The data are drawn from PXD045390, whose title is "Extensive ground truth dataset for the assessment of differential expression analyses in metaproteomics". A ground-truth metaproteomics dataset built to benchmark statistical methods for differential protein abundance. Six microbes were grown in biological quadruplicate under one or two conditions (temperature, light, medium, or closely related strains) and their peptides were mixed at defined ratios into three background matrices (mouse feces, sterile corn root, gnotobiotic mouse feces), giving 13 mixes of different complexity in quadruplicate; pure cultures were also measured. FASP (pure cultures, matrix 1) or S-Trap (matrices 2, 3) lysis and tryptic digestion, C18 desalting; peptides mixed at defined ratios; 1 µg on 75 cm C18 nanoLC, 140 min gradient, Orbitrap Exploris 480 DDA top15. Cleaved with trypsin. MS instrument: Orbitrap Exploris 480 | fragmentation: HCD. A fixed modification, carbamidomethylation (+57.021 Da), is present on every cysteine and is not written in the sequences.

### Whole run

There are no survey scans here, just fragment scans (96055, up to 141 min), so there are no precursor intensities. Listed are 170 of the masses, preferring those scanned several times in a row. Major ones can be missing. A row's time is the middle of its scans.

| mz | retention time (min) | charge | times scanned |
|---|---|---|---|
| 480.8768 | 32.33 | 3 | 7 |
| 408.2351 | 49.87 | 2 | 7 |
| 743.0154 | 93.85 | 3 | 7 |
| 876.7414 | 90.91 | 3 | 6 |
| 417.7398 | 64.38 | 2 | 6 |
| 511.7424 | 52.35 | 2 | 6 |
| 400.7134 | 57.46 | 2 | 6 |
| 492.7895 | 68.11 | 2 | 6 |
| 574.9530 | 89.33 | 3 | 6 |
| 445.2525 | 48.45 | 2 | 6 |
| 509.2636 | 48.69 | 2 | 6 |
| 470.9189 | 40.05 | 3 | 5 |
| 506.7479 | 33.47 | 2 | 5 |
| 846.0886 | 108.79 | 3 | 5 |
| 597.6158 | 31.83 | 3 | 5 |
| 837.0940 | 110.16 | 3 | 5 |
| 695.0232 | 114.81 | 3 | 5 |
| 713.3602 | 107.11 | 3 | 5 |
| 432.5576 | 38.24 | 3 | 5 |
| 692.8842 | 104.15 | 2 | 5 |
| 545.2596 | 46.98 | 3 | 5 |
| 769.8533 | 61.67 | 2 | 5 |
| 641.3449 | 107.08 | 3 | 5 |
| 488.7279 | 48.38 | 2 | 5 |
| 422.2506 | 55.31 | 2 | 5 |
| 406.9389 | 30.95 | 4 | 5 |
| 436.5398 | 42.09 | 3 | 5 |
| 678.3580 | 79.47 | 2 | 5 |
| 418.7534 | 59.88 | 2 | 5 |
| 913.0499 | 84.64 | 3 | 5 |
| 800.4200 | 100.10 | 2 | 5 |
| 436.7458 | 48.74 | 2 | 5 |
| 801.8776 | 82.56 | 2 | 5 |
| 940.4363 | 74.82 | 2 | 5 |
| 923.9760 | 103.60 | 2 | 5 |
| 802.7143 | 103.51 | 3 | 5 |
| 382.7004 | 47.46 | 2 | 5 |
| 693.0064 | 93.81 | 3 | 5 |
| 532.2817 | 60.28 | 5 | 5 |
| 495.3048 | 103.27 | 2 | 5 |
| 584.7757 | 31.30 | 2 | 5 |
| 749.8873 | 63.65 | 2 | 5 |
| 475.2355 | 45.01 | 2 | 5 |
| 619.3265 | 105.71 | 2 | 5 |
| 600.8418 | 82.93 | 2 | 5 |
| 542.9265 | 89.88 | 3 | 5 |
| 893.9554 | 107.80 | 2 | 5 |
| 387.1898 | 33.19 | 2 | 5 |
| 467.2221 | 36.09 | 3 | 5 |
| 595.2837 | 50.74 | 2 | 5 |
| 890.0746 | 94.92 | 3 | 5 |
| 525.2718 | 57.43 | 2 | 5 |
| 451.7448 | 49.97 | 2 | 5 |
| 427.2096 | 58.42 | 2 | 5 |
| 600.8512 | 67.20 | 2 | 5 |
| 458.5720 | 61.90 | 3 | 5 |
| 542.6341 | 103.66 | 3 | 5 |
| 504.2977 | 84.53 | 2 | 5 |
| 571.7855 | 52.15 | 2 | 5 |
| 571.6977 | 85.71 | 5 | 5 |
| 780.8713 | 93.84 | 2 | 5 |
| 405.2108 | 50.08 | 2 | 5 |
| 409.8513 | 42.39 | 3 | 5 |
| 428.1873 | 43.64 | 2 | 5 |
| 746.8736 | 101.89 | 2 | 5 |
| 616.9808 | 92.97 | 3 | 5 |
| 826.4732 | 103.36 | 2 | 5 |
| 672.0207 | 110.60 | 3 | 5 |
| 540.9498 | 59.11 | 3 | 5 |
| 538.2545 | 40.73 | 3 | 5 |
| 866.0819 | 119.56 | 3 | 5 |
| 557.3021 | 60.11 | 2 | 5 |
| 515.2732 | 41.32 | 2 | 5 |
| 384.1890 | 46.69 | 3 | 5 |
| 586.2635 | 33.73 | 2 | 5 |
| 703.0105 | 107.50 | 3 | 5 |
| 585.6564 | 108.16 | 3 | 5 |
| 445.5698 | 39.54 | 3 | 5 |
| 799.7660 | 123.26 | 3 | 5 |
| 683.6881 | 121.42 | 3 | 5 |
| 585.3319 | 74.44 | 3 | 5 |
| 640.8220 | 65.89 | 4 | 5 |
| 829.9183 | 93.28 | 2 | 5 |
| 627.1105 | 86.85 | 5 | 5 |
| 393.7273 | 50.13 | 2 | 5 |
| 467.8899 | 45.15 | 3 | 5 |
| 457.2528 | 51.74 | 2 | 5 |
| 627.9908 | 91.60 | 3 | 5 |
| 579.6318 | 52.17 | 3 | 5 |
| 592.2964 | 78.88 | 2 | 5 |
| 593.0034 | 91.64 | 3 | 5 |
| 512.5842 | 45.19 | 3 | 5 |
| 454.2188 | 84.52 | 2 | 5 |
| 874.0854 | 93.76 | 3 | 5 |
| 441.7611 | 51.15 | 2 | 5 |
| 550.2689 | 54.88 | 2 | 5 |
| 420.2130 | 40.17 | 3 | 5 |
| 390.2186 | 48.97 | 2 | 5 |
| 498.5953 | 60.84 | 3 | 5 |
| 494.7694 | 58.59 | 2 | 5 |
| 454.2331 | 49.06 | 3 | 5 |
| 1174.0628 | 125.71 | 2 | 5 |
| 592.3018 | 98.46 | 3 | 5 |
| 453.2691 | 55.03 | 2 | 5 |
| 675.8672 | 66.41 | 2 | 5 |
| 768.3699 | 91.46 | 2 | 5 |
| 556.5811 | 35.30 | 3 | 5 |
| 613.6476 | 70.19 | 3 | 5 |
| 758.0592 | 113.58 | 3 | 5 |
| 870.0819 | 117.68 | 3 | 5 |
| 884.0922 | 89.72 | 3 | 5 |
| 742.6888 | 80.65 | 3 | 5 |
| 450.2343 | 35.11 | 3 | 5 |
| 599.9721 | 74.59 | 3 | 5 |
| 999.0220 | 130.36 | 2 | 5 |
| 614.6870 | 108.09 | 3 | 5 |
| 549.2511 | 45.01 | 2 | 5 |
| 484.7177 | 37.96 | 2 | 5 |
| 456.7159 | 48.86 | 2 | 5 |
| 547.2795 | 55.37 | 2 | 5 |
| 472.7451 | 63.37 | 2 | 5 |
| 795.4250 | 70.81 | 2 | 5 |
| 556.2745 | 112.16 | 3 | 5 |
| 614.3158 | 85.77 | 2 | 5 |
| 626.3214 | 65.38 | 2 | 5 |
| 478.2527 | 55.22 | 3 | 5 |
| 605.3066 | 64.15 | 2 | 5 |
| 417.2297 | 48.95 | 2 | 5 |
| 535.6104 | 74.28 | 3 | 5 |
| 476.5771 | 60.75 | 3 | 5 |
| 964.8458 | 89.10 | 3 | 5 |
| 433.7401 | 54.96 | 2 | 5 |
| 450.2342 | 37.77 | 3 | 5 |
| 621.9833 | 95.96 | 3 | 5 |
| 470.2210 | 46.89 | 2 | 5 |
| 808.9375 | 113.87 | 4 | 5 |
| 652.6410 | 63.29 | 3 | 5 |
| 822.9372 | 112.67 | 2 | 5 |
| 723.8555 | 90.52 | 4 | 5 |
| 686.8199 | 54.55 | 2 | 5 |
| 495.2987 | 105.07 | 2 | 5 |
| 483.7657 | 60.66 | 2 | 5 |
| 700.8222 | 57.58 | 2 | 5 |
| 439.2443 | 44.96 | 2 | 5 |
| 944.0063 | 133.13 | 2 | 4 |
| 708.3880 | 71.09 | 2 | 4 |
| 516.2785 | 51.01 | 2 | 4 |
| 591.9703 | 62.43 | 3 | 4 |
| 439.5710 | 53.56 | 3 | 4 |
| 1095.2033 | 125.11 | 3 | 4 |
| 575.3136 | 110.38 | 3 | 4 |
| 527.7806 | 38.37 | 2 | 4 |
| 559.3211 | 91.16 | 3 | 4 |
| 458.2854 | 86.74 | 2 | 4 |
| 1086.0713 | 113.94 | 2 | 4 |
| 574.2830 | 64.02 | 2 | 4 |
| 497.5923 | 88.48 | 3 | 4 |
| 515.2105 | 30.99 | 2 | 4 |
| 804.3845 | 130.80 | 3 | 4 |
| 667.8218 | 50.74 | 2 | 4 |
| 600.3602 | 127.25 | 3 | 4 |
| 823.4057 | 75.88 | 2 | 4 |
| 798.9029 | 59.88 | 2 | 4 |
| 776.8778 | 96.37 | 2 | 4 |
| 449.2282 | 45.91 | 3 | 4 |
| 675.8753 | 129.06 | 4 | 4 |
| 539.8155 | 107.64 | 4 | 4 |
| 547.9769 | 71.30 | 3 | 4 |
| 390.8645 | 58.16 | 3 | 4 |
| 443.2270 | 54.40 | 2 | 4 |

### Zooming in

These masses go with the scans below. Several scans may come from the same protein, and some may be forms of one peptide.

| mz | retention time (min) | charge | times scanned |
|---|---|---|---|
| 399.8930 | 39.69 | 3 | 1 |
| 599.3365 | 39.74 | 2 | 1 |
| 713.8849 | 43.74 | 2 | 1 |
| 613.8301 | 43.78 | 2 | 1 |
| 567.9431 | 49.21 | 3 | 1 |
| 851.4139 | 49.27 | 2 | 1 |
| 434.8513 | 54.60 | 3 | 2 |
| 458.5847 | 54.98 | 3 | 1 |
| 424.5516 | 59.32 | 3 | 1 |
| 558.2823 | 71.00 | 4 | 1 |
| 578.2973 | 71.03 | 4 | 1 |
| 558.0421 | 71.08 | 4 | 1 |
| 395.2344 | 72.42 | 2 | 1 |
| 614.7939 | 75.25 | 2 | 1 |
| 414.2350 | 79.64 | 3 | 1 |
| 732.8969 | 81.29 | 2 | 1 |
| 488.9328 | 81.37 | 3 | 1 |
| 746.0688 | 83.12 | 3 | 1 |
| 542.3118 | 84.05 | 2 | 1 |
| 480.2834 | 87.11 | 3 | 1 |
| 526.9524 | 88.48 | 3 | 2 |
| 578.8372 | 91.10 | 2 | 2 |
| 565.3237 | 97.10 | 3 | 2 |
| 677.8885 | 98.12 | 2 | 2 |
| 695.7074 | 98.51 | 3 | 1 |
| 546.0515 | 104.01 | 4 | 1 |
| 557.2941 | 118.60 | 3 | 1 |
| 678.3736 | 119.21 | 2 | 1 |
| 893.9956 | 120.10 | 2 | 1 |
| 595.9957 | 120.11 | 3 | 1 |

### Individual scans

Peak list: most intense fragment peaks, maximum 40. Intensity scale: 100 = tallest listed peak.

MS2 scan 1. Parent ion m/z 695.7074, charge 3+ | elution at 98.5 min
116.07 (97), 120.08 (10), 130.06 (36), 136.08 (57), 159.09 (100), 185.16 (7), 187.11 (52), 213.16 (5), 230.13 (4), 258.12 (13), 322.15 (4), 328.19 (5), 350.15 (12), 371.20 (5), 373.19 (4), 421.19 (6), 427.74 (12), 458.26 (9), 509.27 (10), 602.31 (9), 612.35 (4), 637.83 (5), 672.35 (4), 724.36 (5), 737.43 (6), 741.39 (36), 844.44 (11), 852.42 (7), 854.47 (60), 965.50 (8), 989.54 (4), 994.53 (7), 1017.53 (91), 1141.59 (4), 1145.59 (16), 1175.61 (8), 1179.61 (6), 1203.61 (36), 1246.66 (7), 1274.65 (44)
Annotated peaks:
y4	458.26
y6 +DV	672.35
y8 +TA	844.44
b7	737.43
b10 +AEG	994.53
b11 +F	1141.59
imm F	120.08
Leading candidate: AREPAVLAEGFVTADVPDVK selected as M+1 [low]
Protein: Small ribosomal subunit protein bS1 (RL0952, Q1MKQ5, Rhizobium johnstonii), if the peptide is right

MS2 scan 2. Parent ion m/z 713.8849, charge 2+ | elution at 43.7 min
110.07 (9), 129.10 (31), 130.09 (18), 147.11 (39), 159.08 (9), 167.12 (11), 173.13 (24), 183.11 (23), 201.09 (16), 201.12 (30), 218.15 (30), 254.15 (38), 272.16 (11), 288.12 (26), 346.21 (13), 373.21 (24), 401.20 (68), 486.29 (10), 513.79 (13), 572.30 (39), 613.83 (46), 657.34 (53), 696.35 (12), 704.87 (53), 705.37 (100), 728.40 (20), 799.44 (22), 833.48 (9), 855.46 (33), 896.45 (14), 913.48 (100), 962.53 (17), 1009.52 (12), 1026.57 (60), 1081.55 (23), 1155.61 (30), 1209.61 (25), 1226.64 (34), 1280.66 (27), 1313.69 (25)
Annotated peaks:
y1 +K	147.11
y2 +A	218.15
y3 +Q	346.21
y5 +PE	572.30
y6 +R	728.40
y7 +A	799.44
y8 +N	913.48
y9 +I	1026.57
y9++	513.79
y10 +E	1155.61
y11 +A	1226.64
y11++	613.83
y12 +S	1313.69
y12++	657.34
b2 +IS	201.12
b3 +A	272.16
b4 +E	401.20
b8	855.46
b10 +PE	1081.55
b11 +Q	1209.61
b12 +A	1280.66
y1-H2O	129.10
y1-NH3	130.09
y8-NH3	896.45
b2-H2O	183.11
b3-H2O	254.15
a2	173.13
a4	373.21
precursor-H2O++	704.87
precursor-NH3++	705.37
internal-SA	159.08
internal-AE	201.09
internal-SAE	288.12
Leading candidate: ISAEINARPEQAK [high]
Protein: Small ribosomal subunit protein bS1 (RL0952, Q1MKQ5, Rhizobium johnstonii)

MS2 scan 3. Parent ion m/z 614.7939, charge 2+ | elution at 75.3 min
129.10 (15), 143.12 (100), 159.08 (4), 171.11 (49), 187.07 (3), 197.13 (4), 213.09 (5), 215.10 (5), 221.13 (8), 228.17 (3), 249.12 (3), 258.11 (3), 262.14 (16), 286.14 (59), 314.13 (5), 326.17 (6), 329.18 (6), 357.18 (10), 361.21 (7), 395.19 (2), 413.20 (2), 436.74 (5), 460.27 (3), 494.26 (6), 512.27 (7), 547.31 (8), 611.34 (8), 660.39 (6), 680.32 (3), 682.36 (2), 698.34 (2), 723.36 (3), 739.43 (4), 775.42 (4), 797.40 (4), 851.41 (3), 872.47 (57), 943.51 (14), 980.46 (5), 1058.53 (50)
Annotated peaks:
y6	723.36
y7 +Q	851.41
y8 +E	980.46
b2 +TF	249.12
a2	221.13
Leading candidate: TFEQCAGFLR [fairly high]
Protein: Small ribosomal subunit protein bS1 (RL0952, Q1MKQ5, Rhizobium johnstonii)
Probable second peptide in the scan: AVDAPDISVVKD [z=2] - b2 171.11, y2 262.14, b3 286.14, b4 357.18, y3 361.21, y4 460.27, y5 547.31, y6 660.39, y7 775.42, y8 872.47, y9 943.51, y10 1058.53

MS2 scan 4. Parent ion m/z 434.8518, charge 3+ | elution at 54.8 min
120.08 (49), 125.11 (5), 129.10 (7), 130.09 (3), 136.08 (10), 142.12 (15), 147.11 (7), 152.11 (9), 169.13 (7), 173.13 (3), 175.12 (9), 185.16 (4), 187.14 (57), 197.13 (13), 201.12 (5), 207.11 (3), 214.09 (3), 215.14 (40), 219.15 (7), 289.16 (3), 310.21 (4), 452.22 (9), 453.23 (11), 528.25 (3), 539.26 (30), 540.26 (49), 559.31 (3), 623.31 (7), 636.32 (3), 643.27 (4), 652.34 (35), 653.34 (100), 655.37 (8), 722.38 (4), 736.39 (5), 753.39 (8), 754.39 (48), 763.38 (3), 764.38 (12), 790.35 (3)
Annotated peaks:
y1 +R	175.12
y4 +HSE	528.25
y5 +D	643.27
y6 +F	790.35
a2	207.11
imm F	120.08
imm Y	136.08
Leading candidate: FSDYFDHSER [fairly high]
Protein: Small ribosomal subunit protein bS1 (RL0952, Q1MKQ5, Rhizobium johnstonii)

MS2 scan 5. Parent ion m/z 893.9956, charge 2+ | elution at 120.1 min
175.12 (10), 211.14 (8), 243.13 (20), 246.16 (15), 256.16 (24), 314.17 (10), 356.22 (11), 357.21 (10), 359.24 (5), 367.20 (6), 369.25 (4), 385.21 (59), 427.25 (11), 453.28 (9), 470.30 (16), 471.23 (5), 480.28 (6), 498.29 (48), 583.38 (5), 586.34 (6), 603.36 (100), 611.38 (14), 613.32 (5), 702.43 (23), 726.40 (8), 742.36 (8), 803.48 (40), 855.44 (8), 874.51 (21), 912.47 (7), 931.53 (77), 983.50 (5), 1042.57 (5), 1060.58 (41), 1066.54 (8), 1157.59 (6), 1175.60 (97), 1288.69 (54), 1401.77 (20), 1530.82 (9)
Annotated peaks:
y1 +R	175.12
y2 +A	246.16
y3 +I	359.24
y5 +PF	603.36
y6 +V	702.43
y7 +T	803.48
y8 +A	874.51
y9 +G	931.53
y10 +E	1060.58
y11 +D	1175.60
y12 +L	1288.69
y13 +L	1401.77
y14 +E	1530.82
b3 +AAI	256.16
b4 +E	385.21
b5 +L	498.29
b6 +L	611.38
b7 +D	726.40
b8 +E	855.44
b9 +G	912.47
b10 +A	983.50
y5-NH3	586.34
y10-H2O	1042.57
y11-H2O	1157.59
b4-H2O	367.20
b5-H2O	480.28
b11-H2O	1066.54
a4	357.21
a5	470.30
a6	583.38
internal-IE	243.13
internal-AIE	314.17
internal-IEL	356.22
internal-AIEL	427.25
Leading candidate: AAIELLDEGATVPFIAR selected as M+1 [high]
Protein: Small ribosomal subunit protein bS1 (RL0952, Q1MKQ5, Rhizobium johnstonii)

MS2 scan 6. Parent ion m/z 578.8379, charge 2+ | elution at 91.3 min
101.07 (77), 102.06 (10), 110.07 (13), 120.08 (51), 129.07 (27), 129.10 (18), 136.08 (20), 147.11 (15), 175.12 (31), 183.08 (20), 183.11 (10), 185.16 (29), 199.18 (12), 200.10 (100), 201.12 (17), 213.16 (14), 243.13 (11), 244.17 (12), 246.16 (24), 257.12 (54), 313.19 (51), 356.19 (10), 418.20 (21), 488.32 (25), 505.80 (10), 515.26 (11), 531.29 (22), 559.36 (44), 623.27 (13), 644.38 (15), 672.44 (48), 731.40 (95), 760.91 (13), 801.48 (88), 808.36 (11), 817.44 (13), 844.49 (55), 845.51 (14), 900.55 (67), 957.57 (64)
Annotated peaks:
y1 +R	175.12
y4 +SLI	488.32
y5 +A	559.36
y6 +L	672.44
y7 +E	801.48
y8 +V	900.55
b2 +GA	129.07
b3 +Q	257.12
b4 +V	356.19
y9-H2O++	505.80
a2	101.07
imm E	102.06
Leading candidate: GAQVELASLIR [high]
Protein: Small ribosomal subunit protein bS1 (RL0952, Q1MKQ5, Rhizobium johnstonii)
Probable second peptide in the scan: AQLISLIGDRA [z=2] - b2 200.10, y2 246.16, b3 313.19, y4 418.20, y5 531.29, y6 644.38, y7 731.40, y8 844.49, y9 957.57

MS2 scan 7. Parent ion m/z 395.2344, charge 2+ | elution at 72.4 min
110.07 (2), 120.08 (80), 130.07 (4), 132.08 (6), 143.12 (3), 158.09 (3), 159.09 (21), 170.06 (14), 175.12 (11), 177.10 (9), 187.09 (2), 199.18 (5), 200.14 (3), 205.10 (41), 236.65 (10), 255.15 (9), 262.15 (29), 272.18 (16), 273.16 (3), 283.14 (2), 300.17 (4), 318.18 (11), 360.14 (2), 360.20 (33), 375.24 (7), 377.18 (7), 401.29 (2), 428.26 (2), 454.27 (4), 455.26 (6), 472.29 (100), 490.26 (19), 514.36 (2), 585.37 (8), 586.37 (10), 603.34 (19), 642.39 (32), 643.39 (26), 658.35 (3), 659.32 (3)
Annotated peaks:
y1 +R	175.12
y3 +TV	375.24
y4 +P	472.29
y4++	236.65
y5 +L	585.37
y6 +G	642.39
b2 +FG	205.10
b3 +L	318.18
y1-NH3	158.09
y4-H2O	454.27
y4-NH3	455.26
b2-H2O	187.09
b3-H2O	300.17
a2	177.10
imm F	120.08
Leading candidate: FGLPTVR [fairly high]
Protein: Small ribosomal subunit protein bS1 (RL0952, Q1MKQ5, Rhizobium johnstonii)

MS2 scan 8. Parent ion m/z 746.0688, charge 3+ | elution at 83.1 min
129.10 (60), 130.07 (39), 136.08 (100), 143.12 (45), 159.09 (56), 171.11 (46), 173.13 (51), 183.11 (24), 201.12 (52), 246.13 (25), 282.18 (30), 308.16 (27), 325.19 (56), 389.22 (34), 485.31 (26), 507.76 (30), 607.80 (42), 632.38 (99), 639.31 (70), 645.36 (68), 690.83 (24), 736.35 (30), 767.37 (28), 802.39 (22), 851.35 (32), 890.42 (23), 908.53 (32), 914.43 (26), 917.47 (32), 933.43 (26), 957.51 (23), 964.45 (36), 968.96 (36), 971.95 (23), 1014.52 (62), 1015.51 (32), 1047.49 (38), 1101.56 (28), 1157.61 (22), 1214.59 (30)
Annotated peaks:
y5	632.38
y7 +YL	908.53
b2 +VA	171.11
b12	1214.59
b12++	607.80
y1-H2O	129.10
a2	143.12
internal-PYK	389.22
imm Y	136.08
Leading candidate: VAGAETKAELEDLYLPYKPK selected as M+1 [low]
Protein: Small ribosomal subunit protein bS1 (RL0952, Q1MKQ5, Rhizobium johnstonii), if the peptide is right

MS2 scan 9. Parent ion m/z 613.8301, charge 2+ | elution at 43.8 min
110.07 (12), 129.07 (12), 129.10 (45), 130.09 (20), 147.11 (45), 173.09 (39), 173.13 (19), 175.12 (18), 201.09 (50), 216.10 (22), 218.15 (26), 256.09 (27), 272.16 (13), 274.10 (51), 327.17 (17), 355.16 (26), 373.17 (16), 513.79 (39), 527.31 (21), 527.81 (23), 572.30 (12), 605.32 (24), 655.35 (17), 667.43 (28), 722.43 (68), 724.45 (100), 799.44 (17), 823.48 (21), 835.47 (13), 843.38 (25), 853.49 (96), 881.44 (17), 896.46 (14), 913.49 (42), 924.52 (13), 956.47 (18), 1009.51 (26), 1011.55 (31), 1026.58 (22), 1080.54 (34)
Relative to scan 2, this peptide measures about 200.11 Da lighter. Shared peaks include scan 2's y1, y2, y5, y7, y8, y9 and y9++. Moved by the same mass: that scan's b4 to 201.09 (b2 here), b8 to 655.35 (b6 here), b10 to 881.44 (b8 here), b11 to 1009.51 (b9 here), b12 to 1080.54 (b10 here).
Annotated peaks:
y1 +K	147.11
y2 +A	218.15
y5 +PEQ	572.30
y7 +AR	799.44
y8 +N	913.49
y9 +I	1026.58
y9++	513.79
b2 +AE	201.09
b6	655.35
b8 +PE	881.44
b9 +Q	1009.51
b10 +A	1080.54
y1-H2O	129.10
y1-NH3	130.09
y8-NH3	896.46
a2	173.09
precursor-NH3++	605.32
internal-PEQ	355.16
Leading candidate: AEINARPEQAK [high]
Protein: Small ribosomal subunit protein bS1 (RL0952, Q1MKQ5, Rhizobium johnstonii)

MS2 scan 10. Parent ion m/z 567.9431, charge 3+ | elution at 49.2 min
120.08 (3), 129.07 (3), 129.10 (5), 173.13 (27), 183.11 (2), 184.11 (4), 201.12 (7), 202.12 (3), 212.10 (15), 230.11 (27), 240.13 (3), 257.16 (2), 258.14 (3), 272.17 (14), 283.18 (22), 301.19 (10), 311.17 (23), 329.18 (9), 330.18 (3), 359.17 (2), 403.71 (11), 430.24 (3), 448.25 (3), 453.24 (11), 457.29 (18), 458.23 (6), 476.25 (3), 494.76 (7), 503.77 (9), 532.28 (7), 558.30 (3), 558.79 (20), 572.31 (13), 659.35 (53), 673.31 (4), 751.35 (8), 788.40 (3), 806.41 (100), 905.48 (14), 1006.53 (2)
Annotated peaks:
y3++ +QQK	202.12
y11++	673.31
y13++ +GV	751.35
b2 +SI	201.12
b3 +G	258.14
y1-H2O	129.10
y2-H2O	257.16
b2-H2O	183.11
b3-H2O	240.13
a2	173.13
Leading candidate: SIGVGQYQHDVDQQK [fairly high]
Protein: Small ribosomal subunit protein bS1 (RL0952, Q1MKQ5, Rhizobium johnstonii)

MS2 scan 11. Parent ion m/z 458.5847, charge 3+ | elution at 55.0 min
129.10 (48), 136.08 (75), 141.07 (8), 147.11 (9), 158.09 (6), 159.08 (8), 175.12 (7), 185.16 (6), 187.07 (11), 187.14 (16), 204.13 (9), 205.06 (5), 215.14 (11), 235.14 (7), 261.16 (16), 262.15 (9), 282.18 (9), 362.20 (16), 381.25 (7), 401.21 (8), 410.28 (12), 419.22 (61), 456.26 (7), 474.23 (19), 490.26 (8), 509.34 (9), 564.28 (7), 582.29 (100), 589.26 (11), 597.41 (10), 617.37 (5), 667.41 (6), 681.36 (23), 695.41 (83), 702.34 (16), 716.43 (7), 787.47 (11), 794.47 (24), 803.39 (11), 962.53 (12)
Annotated peaks:
y1 +K	147.11
y2 +G	204.13
y5 +TGQ	490.26
b4	456.26
y1-H2O	129.10
y8-H2O++	401.21
Leading candidate: RDAIVESITGQGK [medium] or LDGADITRISANK [very low]
The fragments do not clearly separate these candidates.
Protein: Small ribosomal subunit protein bS1 (RL0952, Q1MKQ5, Rhizobium johnstonii), if the peptide is right
Probable second peptide in the scan: LTIDPDSR [z=2] - y1 175.12, b2 215.14, y2 262.15, y4 474.23, y5 589.26, y6 702.34, y7 803.39

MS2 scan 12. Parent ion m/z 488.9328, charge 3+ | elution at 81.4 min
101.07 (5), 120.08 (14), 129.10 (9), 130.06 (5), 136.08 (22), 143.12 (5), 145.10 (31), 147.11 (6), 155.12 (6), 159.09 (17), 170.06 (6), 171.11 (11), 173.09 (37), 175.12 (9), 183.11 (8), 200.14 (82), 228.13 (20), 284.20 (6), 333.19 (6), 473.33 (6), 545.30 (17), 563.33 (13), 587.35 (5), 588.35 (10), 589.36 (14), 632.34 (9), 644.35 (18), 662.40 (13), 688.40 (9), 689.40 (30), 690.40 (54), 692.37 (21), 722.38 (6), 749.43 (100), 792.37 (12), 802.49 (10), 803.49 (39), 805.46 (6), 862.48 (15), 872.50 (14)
Annotated peaks:
y1 +R	175.12
y5	644.35
imm Q	101.07
imm F	120.08
imm Y	136.08
Leading candidate: VVATSTVYPFQPR [low]
Protein: Small ribosomal subunit protein bS1 (RL0952, Q1MKQ5, Rhizobium johnstonii), if the peptide is right

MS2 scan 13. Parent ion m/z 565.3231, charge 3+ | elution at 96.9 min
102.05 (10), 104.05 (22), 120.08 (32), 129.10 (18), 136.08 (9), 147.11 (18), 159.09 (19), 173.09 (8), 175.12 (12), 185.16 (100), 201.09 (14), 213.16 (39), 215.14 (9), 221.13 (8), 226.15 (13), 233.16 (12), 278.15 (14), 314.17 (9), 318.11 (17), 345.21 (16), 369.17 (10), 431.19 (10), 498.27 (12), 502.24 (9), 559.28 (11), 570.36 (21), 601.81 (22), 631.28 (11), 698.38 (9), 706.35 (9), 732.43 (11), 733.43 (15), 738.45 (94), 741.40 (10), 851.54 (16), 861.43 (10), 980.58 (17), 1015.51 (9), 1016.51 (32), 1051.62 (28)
Annotated peaks:
y1 +K	147.11
y3 +PT	345.21
y5 +PK	570.36
y7 +PA	738.45
y8 +L	851.54
y9 +E	980.58
y10 +A	1051.62
y14++	741.40
b2 +LV	213.16
y1-H2O	129.10
a2	185.16
internal-AE-CO	173.09
internal-AE	201.09
internal-PK	226.15
internal-LAE	314.17
internal-ADM	318.11
imm E	102.05
imm M	104.05
Leading candidate: LVADMLAELPAPKPTK [high]
Protein: Small ribosomal subunit protein bS1 (RL0952, Q1MKQ5, Rhizobium johnstonii)

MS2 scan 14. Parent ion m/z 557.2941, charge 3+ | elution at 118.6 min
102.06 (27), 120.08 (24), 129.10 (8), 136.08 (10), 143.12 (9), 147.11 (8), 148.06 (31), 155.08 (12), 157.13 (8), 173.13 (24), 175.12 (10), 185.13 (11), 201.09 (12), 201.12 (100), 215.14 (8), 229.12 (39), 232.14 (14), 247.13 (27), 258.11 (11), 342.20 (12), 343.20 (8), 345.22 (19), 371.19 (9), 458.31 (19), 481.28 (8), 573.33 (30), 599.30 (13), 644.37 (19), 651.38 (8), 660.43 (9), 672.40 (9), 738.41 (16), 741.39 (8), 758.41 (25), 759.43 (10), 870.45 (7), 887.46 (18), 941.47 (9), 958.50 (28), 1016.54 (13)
Annotated peaks:
y1 +R	175.12
y2 +G	232.14
y3 +L	345.22
y4 +L	458.31
y5 +D	573.33
y6 +A	644.37
y7 +N	758.41
y8 +E	887.46
y9 +A	958.50
b2 +DI	229.12
b3 +I	342.20
b6 +AEG	599.30
y7-NH3	741.39
y9-NH3	941.47
a2	201.12
internal-IA-CO	157.13
internal-IA	185.13
internal-AE	201.09
internal-AEG	258.11
internal-IAEG	371.19
imm E	102.06
Leading candidate: DIIAEGIAENADLLGR [high]
Protein: Small ribosomal subunit protein bS1 (RL0952, Q1MKQ5, Rhizobium johnstonii)

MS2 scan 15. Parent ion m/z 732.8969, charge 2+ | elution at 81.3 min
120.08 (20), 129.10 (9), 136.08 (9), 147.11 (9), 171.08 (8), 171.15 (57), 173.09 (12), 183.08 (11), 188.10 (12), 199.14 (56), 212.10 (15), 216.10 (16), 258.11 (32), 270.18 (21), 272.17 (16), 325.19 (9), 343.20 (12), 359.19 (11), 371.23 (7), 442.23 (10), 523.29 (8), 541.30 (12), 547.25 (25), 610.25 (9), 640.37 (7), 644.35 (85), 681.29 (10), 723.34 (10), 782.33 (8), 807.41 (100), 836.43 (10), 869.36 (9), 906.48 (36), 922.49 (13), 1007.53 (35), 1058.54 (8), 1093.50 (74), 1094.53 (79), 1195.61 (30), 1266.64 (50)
Annotated peaks:
y2 +PR	272.17
y5 +PFQ	644.35
y6 +Y	807.41
y7 +V	906.48
y8 +T	1007.53
y10 +TS	1195.61
y11 +A	1266.64
b2 +VV	199.14
b3 +A	270.18
b4 +T	371.23
b6-H2O	541.30
b7-H2O	640.37
a2	171.15
internal-AT	173.09
internal-VATS	359.19
imm F	120.08
imm Y	136.08
Leading candidate: VVATSTVYPFQPR [high]
Protein: Small ribosomal subunit protein bS1 (RL0952, Q1MKQ5, Rhizobium johnstonii)

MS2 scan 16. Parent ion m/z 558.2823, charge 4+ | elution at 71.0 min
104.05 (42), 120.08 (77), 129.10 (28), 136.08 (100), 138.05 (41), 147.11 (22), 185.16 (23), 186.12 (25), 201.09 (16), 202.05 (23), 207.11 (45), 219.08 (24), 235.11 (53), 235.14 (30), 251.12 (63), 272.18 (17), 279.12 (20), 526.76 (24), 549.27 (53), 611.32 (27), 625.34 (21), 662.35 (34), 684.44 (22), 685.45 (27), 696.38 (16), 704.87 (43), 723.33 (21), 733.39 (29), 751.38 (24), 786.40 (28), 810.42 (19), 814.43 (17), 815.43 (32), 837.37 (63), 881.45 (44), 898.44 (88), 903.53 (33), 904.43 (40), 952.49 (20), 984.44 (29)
Annotated peaks:
y1 +K	147.11
y5	549.27
y6 +L	662.35
y7 +A	733.39
y1-H2O	129.10
imm M	104.05
imm F	120.08
Leading candidate: RPAAEKPESQGAFGAALAEAMK [low]
Protein: Small ribosomal subunit protein bS1 (RL0952, Q1MKQ5, Rhizobium johnstonii) (or a close relative), if the peptide is right
Probable second peptide in the scan: YAANAFLAM[+15.9949]K [z=2] - b2 235.11, y5 625.34, y6 696.38, b7 751.38, y7 810.42, y8 881.45, y9 952.49

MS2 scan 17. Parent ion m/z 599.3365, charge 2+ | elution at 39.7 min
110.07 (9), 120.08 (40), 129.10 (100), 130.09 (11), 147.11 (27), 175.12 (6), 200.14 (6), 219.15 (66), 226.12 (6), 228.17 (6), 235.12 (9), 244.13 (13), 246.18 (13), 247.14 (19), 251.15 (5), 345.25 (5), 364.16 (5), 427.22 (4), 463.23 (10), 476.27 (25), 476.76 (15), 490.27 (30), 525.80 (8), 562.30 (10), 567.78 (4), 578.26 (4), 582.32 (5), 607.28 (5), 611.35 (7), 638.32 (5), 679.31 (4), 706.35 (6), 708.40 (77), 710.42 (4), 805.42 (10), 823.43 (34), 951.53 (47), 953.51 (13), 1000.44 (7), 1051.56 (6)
Annotated peaks:
y1 +K	147.11
y2 +V	246.18
y3 +V	345.25
y5 +HE	611.35
y6 +P	708.40
y7 +D	823.43
y8 +K	951.53
y8++	476.27
y9++ +V	525.80
b2 +FV	247.14
b4 +KD	490.27
b7++ +PHE	427.22
b9 +VV	1051.56
y1-H2O	129.10
y1-NH3	130.09
y2-H2O	228.17
y7-H2O	805.42
a2	219.15
internal-PH	235.12
internal-KD	244.13
internal-PHE	364.16
internal-PHEV	463.23
internal-PHEVV	562.30
imm H	110.07
imm F	120.08
Leading candidate: FVKDPHEVVK [high]
Protein: Small ribosomal subunit protein bS1 (RL0952, Q1MKQ5, Rhizobium johnstonii)

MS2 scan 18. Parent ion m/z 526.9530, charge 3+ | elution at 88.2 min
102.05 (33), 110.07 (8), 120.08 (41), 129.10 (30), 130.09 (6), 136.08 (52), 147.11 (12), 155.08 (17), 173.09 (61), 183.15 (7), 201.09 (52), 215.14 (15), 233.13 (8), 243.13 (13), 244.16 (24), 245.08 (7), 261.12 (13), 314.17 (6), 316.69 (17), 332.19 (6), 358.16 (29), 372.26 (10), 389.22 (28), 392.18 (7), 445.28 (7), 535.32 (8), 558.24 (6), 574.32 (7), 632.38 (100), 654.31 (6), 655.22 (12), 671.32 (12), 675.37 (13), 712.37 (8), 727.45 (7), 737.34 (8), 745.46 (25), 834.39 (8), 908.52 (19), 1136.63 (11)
Annotated peaks:
y1 +K	147.11
y2 +P	244.16
y3 +K	372.26
y4 +Y	535.32
y5 +P	632.38
y5++	316.69
y6 +L	745.46
y7 +Y	908.52
y9 +DL	1136.63
b2 +AE	201.09
b3 +L	314.17
b5 +ED	558.24
b6 +L	671.32
b7 +Y	834.39
y1-H2O	129.10
y1-NH3	130.09
a2	173.09
internal-EL-CO	215.14
internal-PY-CO	233.13
internal-EL	243.13
internal-ED	245.08
internal-PY	261.12
internal-LED	358.16
internal-PYK	389.22
internal-DLY	392.18
imm E	102.05
imm Y	136.08
Leading candidate: AELEDLYLPYKPK [high]
Protein: Small ribosomal subunit protein bS1 (RL0952, Q1MKQ5, Rhizobium johnstonii)

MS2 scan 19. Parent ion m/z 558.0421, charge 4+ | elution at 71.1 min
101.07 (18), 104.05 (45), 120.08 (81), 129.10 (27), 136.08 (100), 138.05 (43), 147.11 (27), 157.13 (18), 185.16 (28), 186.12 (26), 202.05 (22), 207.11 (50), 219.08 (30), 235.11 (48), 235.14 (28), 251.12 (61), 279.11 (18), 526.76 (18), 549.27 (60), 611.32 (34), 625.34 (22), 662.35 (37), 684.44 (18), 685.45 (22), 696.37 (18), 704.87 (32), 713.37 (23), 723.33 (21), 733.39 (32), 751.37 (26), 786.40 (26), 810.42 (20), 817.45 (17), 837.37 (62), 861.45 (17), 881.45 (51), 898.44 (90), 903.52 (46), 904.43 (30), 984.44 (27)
Annotated peaks:
y1 +K	147.11
y5	549.27
y6 +L	662.35
y7 +A	733.39
y9 +GA	861.45
b12++	611.32
b14++ +FG	713.37
y1-H2O	129.10
imm Q	101.07
imm M	104.05
imm F	120.08
Leading candidate: RPAAQKPESQGAFGAALAEAMK [fairly high]
Protein: Small ribosomal subunit protein bS1 (RL0952, Q1MKQ5, Rhizobium johnstonii)

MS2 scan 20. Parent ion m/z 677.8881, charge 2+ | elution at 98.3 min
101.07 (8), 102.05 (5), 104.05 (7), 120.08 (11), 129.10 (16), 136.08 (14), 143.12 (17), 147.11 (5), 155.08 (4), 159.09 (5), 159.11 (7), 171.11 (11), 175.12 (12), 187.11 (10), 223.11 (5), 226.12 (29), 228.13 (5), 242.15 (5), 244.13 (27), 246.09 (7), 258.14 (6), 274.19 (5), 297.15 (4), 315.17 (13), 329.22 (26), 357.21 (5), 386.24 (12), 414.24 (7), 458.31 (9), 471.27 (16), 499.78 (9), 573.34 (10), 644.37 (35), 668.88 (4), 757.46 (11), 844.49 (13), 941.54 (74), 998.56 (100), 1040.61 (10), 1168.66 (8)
Annotated peaks:
y1 +R	175.12
y2 +V	274.19
y4 +AI	458.31
y5 +D	573.34
y6 +A	644.37
y7 +I	757.46
y8 +S	844.49
y9 +P	941.54
y9++	471.27
y10 +G	998.56
y10++	499.78
y12 +GL	1168.66
b2 +VS	187.11
b3 +G	244.13
b4 +L	357.21
b5 +G	414.24
b3-H2O	226.12
a2	159.11
a4	329.22
a5	386.24
precursor-H2O++	668.88
internal-GL-CO	143.12
internal-GP	155.08
internal-GL	171.11
internal-GLG	228.13
internal-SGL	258.14
internal-SGLG	315.17
Leading candidate: VSGLGPSIADAIVR [low] or VSGLGPSLADAIVR [low]
Mass alone cannot separate the I and L versions.
Protein: Small ribosomal subunit protein bS1 (RL0952, Q1MKQ5, Rhizobium johnstonii)

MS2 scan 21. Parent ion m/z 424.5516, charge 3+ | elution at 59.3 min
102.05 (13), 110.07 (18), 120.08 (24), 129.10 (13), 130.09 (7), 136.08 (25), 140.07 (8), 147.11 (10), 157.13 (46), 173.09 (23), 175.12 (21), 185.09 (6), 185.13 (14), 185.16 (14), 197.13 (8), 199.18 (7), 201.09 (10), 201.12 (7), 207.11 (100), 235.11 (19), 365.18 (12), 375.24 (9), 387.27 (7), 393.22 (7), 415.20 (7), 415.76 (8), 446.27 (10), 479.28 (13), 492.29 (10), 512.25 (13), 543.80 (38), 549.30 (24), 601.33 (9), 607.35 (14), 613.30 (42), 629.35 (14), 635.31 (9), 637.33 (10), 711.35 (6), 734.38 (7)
Annotated peaks:
y1 +R	175.12
y3 +FA	393.22
y4 +V	492.29
y5 +H	629.35
b2 +AE	201.09
a2	173.09
imm E	102.05
imm H	110.07
imm F	120.08
Leading candidate: AEEEAIHVFAR [high]
Protein: Small ribosomal subunit protein bS1 (RL0952, Q1MKQ5, Rhizobium johnstonii)

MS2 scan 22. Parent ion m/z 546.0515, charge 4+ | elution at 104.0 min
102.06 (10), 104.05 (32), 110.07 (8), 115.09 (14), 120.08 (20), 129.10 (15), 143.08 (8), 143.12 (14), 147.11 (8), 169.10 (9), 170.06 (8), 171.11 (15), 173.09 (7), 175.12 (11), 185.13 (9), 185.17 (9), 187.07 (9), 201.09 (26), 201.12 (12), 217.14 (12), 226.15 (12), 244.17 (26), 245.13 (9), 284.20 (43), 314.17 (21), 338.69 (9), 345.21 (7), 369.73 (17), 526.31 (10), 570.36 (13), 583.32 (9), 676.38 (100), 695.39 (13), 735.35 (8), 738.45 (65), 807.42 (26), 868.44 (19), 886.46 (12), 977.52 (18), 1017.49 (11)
Compared with scan 13, this peptide measures about 487.23 Da heavier. Shared peaks include that scan's y1, y3, y5 and y7.
Annotated peaks:
y1 +K	147.11
y3 +PT	345.21
y5 +PK	570.36
y7 +PA	738.45
y7++	369.73
y10++ +AEL	526.31
b8	886.46
b9 +M	1017.49
y1-H2O	129.10
b5-H2O	583.32
b8-H2O	868.44
a1	102.06
internal-LAE	314.17
imm M	104.05
Leading candidate: ETEKLVADMLAELPAPKPTK [fairly high]
Protein: Small ribosomal subunit protein bS1 (RL0952, Q1MKQ5, Rhizobium johnstonii)
Probable second peptide in the scan: IGIMPGSIFR [z=2] - b2 171.11, y1 175.12, b3 284.20, y6 676.38, y7 807.42, y9 977.52

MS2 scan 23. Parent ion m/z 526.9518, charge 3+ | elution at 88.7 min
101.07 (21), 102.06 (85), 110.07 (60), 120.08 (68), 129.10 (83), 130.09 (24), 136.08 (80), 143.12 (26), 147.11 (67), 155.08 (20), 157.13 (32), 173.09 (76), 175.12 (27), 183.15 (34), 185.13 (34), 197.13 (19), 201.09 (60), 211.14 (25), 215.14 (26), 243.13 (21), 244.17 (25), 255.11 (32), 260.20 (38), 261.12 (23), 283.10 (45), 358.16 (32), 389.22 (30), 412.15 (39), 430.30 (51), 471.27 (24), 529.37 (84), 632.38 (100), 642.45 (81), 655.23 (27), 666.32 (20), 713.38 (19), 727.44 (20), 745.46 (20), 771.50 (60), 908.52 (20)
Same precursor as scan 18. Recurring here: that scan's b2, y1, y2, y5, y6 and y7.
Annotated peaks:
y1 +K	147.11
y2 +P	244.17
y5 +PYK	632.38
y6 +L	745.46
y7 +Y	908.52
b2 +AE	201.09
y1-H2O	129.10
y1-NH3	130.09
a2	173.09
internal-LED	358.16
internal-PYK	389.22
imm E	102.06
imm Y	136.08
Leading candidate: AELEDLYLPYKPK [high]
Protein: Small ribosomal subunit protein bS1 (RL0952, Q1MKQ5, Rhizobium johnstonii)

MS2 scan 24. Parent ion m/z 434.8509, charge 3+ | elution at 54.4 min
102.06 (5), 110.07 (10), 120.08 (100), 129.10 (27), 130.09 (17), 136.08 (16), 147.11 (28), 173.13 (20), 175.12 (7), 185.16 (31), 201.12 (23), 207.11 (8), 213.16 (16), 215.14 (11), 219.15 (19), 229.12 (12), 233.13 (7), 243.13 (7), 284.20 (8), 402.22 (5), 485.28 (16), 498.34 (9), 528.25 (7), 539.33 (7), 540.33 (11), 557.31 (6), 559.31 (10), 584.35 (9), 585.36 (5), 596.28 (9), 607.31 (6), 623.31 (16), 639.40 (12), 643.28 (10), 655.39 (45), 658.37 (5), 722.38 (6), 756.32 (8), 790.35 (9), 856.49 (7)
Same precursor as scan 4 and at about the same time. Recurring here: scan 4's y1, y4, y5 and y6.
Annotated peaks:
y1 +R	175.12
y4 +HSE	528.25
y5 +D	643.28
y6 +F	790.35
a2	207.11
imm E	102.06
imm H	110.07
imm F	120.08
imm Y	136.08
Leading candidate: FSDYFDHSER [fairly high]
Protein: Small ribosomal subunit protein bS1 (RL0952, Q1MKQ5, Rhizobium johnstonii)

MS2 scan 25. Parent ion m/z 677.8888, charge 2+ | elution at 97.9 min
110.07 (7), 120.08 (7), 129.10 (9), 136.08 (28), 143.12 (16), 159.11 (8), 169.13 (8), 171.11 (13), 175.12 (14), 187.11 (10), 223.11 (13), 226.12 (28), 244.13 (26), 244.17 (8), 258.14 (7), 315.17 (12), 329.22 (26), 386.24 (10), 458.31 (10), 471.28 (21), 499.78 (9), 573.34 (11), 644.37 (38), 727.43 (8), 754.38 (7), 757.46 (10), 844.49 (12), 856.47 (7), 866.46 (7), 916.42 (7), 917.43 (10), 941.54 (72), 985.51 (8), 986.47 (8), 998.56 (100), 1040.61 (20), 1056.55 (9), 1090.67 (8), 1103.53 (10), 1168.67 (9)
Annotated peaks:
y1 +R	175.12
y4 +AIV	458.31
y5 +D	573.34
y6 +A	644.37
y7 +I	757.46
y8 +S	844.49
y9 +P	941.54
y9++	471.28
y10 +G	998.56
y10++	499.78
y12 +GL	1168.67
b2 +VS	187.11
b3 +G	244.13
b3-H2O	226.12
a2	159.11
internal-GL-CO	143.12
internal-GL	171.11
internal-SGL	258.14
internal-SGLG	315.17
Leading candidate: VSGLGPSIADAIVR [low] or VSGLGPSLADAIVR [low]
Mass alone cannot separate the I and L versions.
Protein: Small ribosomal subunit protein bS1 (RL0952, Q1MKQ5, Rhizobium johnstonii)
Probable second peptide in the scan: ADIAEEGVWPIR [z=2] - y6 727.43, y7 856.47, y8 985.51, y9 1056.55

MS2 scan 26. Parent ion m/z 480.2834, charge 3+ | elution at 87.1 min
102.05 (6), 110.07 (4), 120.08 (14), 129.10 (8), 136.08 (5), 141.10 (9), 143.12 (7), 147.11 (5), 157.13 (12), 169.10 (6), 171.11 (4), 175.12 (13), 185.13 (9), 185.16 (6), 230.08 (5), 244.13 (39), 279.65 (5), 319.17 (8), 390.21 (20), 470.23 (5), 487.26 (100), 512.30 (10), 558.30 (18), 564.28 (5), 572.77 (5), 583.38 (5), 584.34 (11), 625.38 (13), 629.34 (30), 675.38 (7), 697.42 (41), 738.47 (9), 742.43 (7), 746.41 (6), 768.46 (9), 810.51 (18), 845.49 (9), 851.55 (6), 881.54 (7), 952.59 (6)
Annotated peaks:
y1 +R	175.12
y3 +GS	319.17
y4 +A	390.21
y5 +P	487.26
y5++	244.13
y6 +A	558.30
y6++	279.65
y7 +A	629.34
y8 +L	742.43
b5	584.34
b6 +L	697.42
b7 +L	810.51
b8 +A	881.54
b9 +A	952.59
y5-NH3	470.23
internal-AP-CO	141.10
internal-LA-CO	157.13
internal-AP	169.10
internal-LA	185.13
Leading candidate: NLKDLLLAAPAGSR [high]
Protein: Small ribosomal subunit protein bS1 (RL0952, Q1MKQ5, Rhizobium johnstonii)

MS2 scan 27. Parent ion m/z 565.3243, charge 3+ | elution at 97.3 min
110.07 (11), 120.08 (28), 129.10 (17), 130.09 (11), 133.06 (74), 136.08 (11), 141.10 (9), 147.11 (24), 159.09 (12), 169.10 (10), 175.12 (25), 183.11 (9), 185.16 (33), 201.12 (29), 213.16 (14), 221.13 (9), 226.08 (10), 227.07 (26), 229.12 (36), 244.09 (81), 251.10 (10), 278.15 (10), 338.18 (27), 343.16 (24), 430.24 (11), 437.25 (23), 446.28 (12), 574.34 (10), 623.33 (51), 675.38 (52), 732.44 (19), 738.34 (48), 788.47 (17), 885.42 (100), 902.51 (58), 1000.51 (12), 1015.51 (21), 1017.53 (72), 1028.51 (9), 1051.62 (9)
The same precursor as scan 13 and at about the same time. The peaks in common include scan 13's b2, y1 and y10.
Annotated peaks:
y1 +K	147.11
y10	1051.62
b2 +LV	213.16
b13++	675.38
y1-H2O	129.10
y1-NH3	130.09
y11-NH3++	574.34
a2	185.16
Leading candidate: LVADMLAELPAPKPTK [fairly high]
Protein: Small ribosomal subunit protein bS1 (RL0952, Q1MKQ5, Rhizobium johnstonii)
Probable second peptide in the scan: IDNLTQWLK [z=2] - b2 229.12, b3 343.16, y3 446.28, y6 788.47, y7 902.51, y8 1017.53

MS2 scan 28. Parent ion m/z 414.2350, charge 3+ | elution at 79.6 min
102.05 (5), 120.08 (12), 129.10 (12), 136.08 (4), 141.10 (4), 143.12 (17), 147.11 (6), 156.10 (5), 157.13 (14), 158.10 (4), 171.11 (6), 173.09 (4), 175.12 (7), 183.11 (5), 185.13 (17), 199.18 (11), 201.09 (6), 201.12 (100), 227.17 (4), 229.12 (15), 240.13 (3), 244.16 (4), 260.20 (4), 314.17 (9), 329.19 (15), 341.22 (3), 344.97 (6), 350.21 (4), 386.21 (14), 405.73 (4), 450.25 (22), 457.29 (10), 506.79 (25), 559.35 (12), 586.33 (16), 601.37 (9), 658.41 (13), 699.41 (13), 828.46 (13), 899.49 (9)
Annotated peaks:
y1 +R	175.12
y3 +PG	329.19
y4 +K	457.29
y5 +E	586.33
y6 +L	699.41
y6++	350.21
y7 +E	828.46
y8 +A	899.49
y8++	450.25
y9++ +I	506.79
b2 +DI	229.12
y7-H2O++	405.73
a2	201.12
internal-IA-CO	157.13
internal-IA	185.13
internal-II-CO	199.18
internal-II	227.17
internal-IAE	314.17
imm E	102.05
Leading candidate: DIIAELEKPGR [high]
Protein: Small ribosomal subunit protein bS1 (RL0952, Q1MKQ5, Rhizobium johnstonii)

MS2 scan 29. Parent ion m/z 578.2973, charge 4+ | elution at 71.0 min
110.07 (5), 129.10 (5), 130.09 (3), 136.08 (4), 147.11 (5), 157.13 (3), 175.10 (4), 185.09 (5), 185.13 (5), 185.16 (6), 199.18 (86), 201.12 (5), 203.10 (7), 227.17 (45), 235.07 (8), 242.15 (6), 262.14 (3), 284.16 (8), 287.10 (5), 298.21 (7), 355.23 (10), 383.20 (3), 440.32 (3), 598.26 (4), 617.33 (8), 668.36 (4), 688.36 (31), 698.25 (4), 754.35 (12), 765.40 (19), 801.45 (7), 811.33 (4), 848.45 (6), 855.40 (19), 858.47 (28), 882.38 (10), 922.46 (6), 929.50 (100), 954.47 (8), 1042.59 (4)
Annotated peaks:
y1 +K	147.11
y8	848.45
y1-H2O	129.10
y1-NH3	130.09
y2-NH3	201.12
imm H	110.07
imm Y	136.08
Leading candidate: IPN[+0.9840]GKEPLDSSSVHPEAYGIAK [low] or IPNGKEPLDSSSVHPEAYGIAK selected as M+1 [very low]
Either deamidation, or the instrument picked a heavier isotope.
Protein: Small ribosomal subunit protein bS1 (RL0952, Q1MKQ5, Rhizobium johnstonii), if the peptide is right

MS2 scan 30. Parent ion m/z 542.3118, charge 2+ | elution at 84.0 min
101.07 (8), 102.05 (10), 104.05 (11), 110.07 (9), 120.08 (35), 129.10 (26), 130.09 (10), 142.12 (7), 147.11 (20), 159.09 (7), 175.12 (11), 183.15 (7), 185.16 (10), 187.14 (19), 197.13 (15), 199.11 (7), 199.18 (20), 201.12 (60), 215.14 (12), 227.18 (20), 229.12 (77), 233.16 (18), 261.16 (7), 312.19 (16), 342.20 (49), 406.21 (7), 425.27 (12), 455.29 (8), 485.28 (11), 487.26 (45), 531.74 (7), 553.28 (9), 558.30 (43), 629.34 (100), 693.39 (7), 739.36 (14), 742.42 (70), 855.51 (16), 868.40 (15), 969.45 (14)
Against scan 26, this peptide measures about 355.22 Da lighter. The peaks in common include scan 26's y1, y5, y6, y7 and y8. Moved by the same mass: that scan's b5 to 229.12 (b2 here), b6 to 342.20 (b3 here), b7 to 455.29 (b4 here).
Annotated peaks:
y1 +R	175.12
y5	487.26
y6 +A	558.30
y7 +A	629.34
y8 +L	742.42
y9 +L	855.51
b2 +DL	229.12
b3 +L	342.20
b4 +L	455.29
a2	201.12
internal-LL-CO	199.18
internal-LL	227.18
Leading candidate: DLLLAAPAGSR [high]
Protein: Small ribosomal subunit protein bS1 (RL0952, Q1MKQ5, Rhizobium johnstonii)

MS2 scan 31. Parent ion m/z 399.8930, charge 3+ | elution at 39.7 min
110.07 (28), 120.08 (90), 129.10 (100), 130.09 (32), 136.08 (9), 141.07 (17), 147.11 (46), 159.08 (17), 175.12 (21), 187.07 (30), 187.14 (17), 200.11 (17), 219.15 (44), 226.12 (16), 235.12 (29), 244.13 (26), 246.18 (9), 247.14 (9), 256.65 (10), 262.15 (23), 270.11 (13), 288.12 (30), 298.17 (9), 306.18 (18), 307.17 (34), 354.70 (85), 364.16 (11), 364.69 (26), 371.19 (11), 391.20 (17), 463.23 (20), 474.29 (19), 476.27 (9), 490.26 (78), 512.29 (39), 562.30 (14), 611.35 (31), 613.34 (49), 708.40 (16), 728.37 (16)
The same neutral mass as scan 17, in a different charge state and at about the same time. The peaks in common include scan 17's b2, b4, y1, y2, y5, y6 and y8++.
Annotated peaks:
y1 +K	147.11
y2 +V	246.18
y4 +EV	474.29
y5 +H	611.35
y5++	306.18
y6 +P	708.40
y6++	354.70
y8++ +KD	476.27
b2 +FV	247.14
b4 +KD	490.26
y1-H2O	129.10
y1-NH3	130.09
a2	219.15
internal-PH	235.12
internal-KD	244.13
internal-PHE	364.16
internal-PHEV	463.23
internal-PHEVV	562.30
imm H	110.07
imm F	120.08
Leading candidate: FVKDPHEVVK [high]
Protein: Small ribosomal subunit protein bS1 (RL0952, Q1MKQ5, Rhizobium johnstonii)

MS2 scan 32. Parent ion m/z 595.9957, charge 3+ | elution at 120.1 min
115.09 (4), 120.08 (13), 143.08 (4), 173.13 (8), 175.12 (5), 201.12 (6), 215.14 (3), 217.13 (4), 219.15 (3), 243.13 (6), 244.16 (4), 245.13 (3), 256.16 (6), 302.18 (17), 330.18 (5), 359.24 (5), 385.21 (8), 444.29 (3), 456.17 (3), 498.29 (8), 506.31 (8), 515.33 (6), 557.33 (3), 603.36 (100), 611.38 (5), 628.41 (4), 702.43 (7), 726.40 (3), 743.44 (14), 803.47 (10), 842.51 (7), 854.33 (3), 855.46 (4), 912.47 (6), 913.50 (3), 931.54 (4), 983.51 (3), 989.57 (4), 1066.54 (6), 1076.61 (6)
Annotated peaks:
y1 +R	175.12
y3 +IA	359.24
y4 +F	506.31
y5 +P	603.36
y5++	302.18
y6 +V	702.43
y7 +T	803.47
y9 +GA	931.54
b2 +AA	143.08
b3 +I	256.16
b4 +E	385.21
b5 +L	498.29
b6 +L	611.38
b7 +D	726.40
b9 +EG	912.47
b10 +A	983.51
b11-H2O	1066.54
a2	115.09
internal-TV-CO	173.13
internal-TV	201.12
internal-IE-CO	215.14
internal-PF-CO	217.13
internal-IE	243.13
internal-PF	245.13
imm F	120.08
Leading candidate: AAIELLDEGATVPFIAR [high]
Protein: Small ribosomal subunit protein bS1 (RL0952, Q1MKQ5, Rhizobium johnstonii)

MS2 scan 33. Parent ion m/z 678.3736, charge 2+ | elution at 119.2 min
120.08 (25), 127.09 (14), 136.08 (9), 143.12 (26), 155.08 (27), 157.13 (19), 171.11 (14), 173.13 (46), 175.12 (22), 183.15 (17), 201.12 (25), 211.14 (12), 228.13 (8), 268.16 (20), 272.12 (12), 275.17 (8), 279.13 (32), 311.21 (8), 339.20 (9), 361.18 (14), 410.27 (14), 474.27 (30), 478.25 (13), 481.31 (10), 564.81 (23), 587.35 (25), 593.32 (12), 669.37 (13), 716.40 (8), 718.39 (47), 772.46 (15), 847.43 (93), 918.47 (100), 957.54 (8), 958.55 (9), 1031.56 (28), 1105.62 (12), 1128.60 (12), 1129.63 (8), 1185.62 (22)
Annotated peaks:
y1 +R	175.12
y3 +AD	361.18
y4 +L	474.27
y5 +I	587.35
y6 +M	718.39
y7 +E	847.43
y8 +A	918.47
y9 +L	1031.56
y10 +P	1128.60
y10++	564.81
y11 +G	1185.62
y11++	593.32
b2 +GL	171.11
b3 +G	228.13
a2	143.12
precursor-H2O++	669.37
internal-GP-CO	127.09
internal-GP	155.08
internal-PL-CO	183.15
internal-PL	211.14
internal-LGP	268.16
internal-GPLA	339.20
Leading candidate: GLGPLAEMILADR [high]
Protein: Small ribosomal subunit protein bS1 (RL0952, Q1MKQ5, Rhizobium johnstonii)

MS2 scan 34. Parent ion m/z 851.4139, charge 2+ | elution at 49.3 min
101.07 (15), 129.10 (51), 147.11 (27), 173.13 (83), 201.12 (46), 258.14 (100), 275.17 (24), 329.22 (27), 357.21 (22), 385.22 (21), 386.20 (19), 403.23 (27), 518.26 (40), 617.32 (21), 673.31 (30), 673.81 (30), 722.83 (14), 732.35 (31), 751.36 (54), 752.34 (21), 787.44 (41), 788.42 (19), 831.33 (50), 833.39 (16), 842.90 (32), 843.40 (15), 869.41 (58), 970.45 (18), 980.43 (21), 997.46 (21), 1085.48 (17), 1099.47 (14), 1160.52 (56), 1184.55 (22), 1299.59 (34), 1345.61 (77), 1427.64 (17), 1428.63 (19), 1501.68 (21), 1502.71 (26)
The same neutral mass as scan 10, at another charge and at about the same time. Shared peaks include that scan's b2, b3, y11++ and y13++.
Annotated peaks:
y1 +K	147.11
y2 +Q	275.17
y3 +Q	403.23
y4 +D	518.26
y5 +V	617.32
y6 +D	732.35
y7 +H	869.41
y8 +Q	997.46
y9 +Y	1160.52
y11 +GQ	1345.61
y11++	673.31
y12++ +V	722.83
y13 +G	1501.68
y13++	751.36
b2 +SI	201.12
b3 +G	258.14
b4 +V	357.21
b10	1085.48
b11 +V	1184.55
b12 +D	1299.59
b13 +Q	1427.64
y1-H2O	129.10
y3-H2O	385.22
y3-NH3	386.20
y8-NH3	980.43
a2	173.13
a4	329.22
precursor-NH3++	842.90
imm Q	101.07
y11++ isotope	673.81
Leading candidate: SIGVGQYQHDVDQQK [high]
Protein: Small ribosomal subunit protein bS1 (RL0952, Q1MKQ5, Rhizobium johnstonii)

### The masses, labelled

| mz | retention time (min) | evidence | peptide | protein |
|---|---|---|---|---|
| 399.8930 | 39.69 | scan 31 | FVKDPHEVVK | Small ribosomal subunit protein bS1 (Q1MKQ5) |
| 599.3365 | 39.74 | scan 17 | FVKDPHEVVK | Small ribosomal subunit protein bS1 (Q1MKQ5) |
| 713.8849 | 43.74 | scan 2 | ISAEINARPEQAK | Small ribosomal subunit protein bS1 (Q1MKQ5) |
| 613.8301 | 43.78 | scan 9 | AEINARPEQAK | Small ribosomal subunit protein bS1 (Q1MKQ5) |
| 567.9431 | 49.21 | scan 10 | SIGVGQYQHDVDQQK | Small ribosomal subunit protein bS1 (Q1MKQ5) |
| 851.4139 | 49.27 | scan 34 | SIGVGQYQHDVDQQK | Small ribosomal subunit protein bS1 (Q1MKQ5) |
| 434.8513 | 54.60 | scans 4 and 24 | FSDYFDHSER | Small ribosomal subunit protein bS1 (Q1MKQ5) |
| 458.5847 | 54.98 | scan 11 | RDAIVESITGQGK (uncertain) | Small ribosomal subunit protein bS1 (Q1MKQ5), if the peptide is right |
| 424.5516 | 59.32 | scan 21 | AEEEAIHVFAR | Small ribosomal subunit protein bS1 (Q1MKQ5) |
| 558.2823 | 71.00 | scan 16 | RPAAEKPESQGAFGAALAEAMK (uncertain) | Small ribosomal subunit protein bS1 (Q1MKQ5) (or a close relative), if the peptide is right |
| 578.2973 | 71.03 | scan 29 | IPN[+0.9840]GKEPLDSSSVHPEAYGIAK (only a guess) | Small ribosomal subunit protein bS1 (Q1MKQ5), if the peptide is right |
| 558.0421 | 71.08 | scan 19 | RPAAQKPESQGAFGAALAEAMK | Small ribosomal subunit protein bS1 (Q1MKQ5) |
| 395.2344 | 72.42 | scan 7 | FGLPTVR | Small ribosomal subunit protein bS1 (Q1MKQ5) |
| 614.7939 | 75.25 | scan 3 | TFEQCAGFLR | Small ribosomal subunit protein bS1 (Q1MKQ5) |
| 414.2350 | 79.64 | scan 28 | DIIAELEKPGR | Small ribosomal subunit protein bS1 (Q1MKQ5) |
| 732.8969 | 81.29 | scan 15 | VVATSTVYPFQPR | Small ribosomal subunit protein bS1 (Q1MKQ5) |
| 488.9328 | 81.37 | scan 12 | VVATSTVYPFQPR (uncertain) | Small ribosomal subunit protein bS1 (Q1MKQ5), if the peptide is right |
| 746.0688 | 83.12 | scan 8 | VAGAETKAELEDLYLPYKPK selected as M+1 (uncertain) | Small ribosomal subunit protein bS1 (Q1MKQ5), if the peptide is right |
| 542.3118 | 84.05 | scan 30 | DLLLAAPAGSR | Small ribosomal subunit protein bS1 (Q1MKQ5) |
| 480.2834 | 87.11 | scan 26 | NLKDLLLAAPAGSR | Small ribosomal subunit protein bS1 (Q1MKQ5) |
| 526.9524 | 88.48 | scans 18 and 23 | AELEDLYLPYKPK | Small ribosomal subunit protein bS1 (Q1MKQ5) |
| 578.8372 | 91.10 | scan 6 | GAQVELASLIR | Small ribosomal subunit protein bS1 (Q1MKQ5) |
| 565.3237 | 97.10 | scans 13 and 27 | LVADMLAELPAPKPTK | Small ribosomal subunit protein bS1 (Q1MKQ5) |
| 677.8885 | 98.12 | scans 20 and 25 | VSGLGPSIADAIVR (I or L uncertain) | Small ribosomal subunit protein bS1 (Q1MKQ5) |
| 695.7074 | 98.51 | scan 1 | AREPAVLAEGFVTADVPDVK selected as M+1 (uncertain) | Small ribosomal subunit protein bS1 (Q1MKQ5), if the peptide is right |
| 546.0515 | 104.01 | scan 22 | ETEKLVADMLAELPAPKPTK | Small ribosomal subunit protein bS1 (Q1MKQ5) |
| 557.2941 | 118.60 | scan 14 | DIIAEGIAENADLLGR | Small ribosomal subunit protein bS1 (Q1MKQ5) |
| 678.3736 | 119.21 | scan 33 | GLGPLAEMILADR | Small ribosomal subunit protein bS1 (Q1MKQ5) |
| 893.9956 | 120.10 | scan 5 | AAIELLDEGATVPFIAR selected as M+1 | Small ribosomal subunit protein bS1 (Q1MKQ5) |
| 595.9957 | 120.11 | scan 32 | AAIELLDEGATVPFIAR | Small ribosomal subunit protein bS1 (Q1MKQ5) |

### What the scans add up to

- Scans 2, 3, 4, 5, 6, 7, 9, 10, 13, 14, 15, 17, 18, 19, 20, 21, 22, 23, 24, 25, 26, 27, 28, 30, 31, 32, 33 and 34: 21 peptides of Small ribosomal subunit protein bS1 (RL0952, Q1MKQ5, Rhizobium johnstonii). These scans cover residues 12-41, 100-112, 124-136, 164-179, 205-214, 300-324, 348-360, 365-375, 392-411, 463-477, 508-521, 545-554, 609-626, 686-695 and 746-767 of its 769 residues. Scans 1, 8, 11, 12, 16 and 29 may belong here too.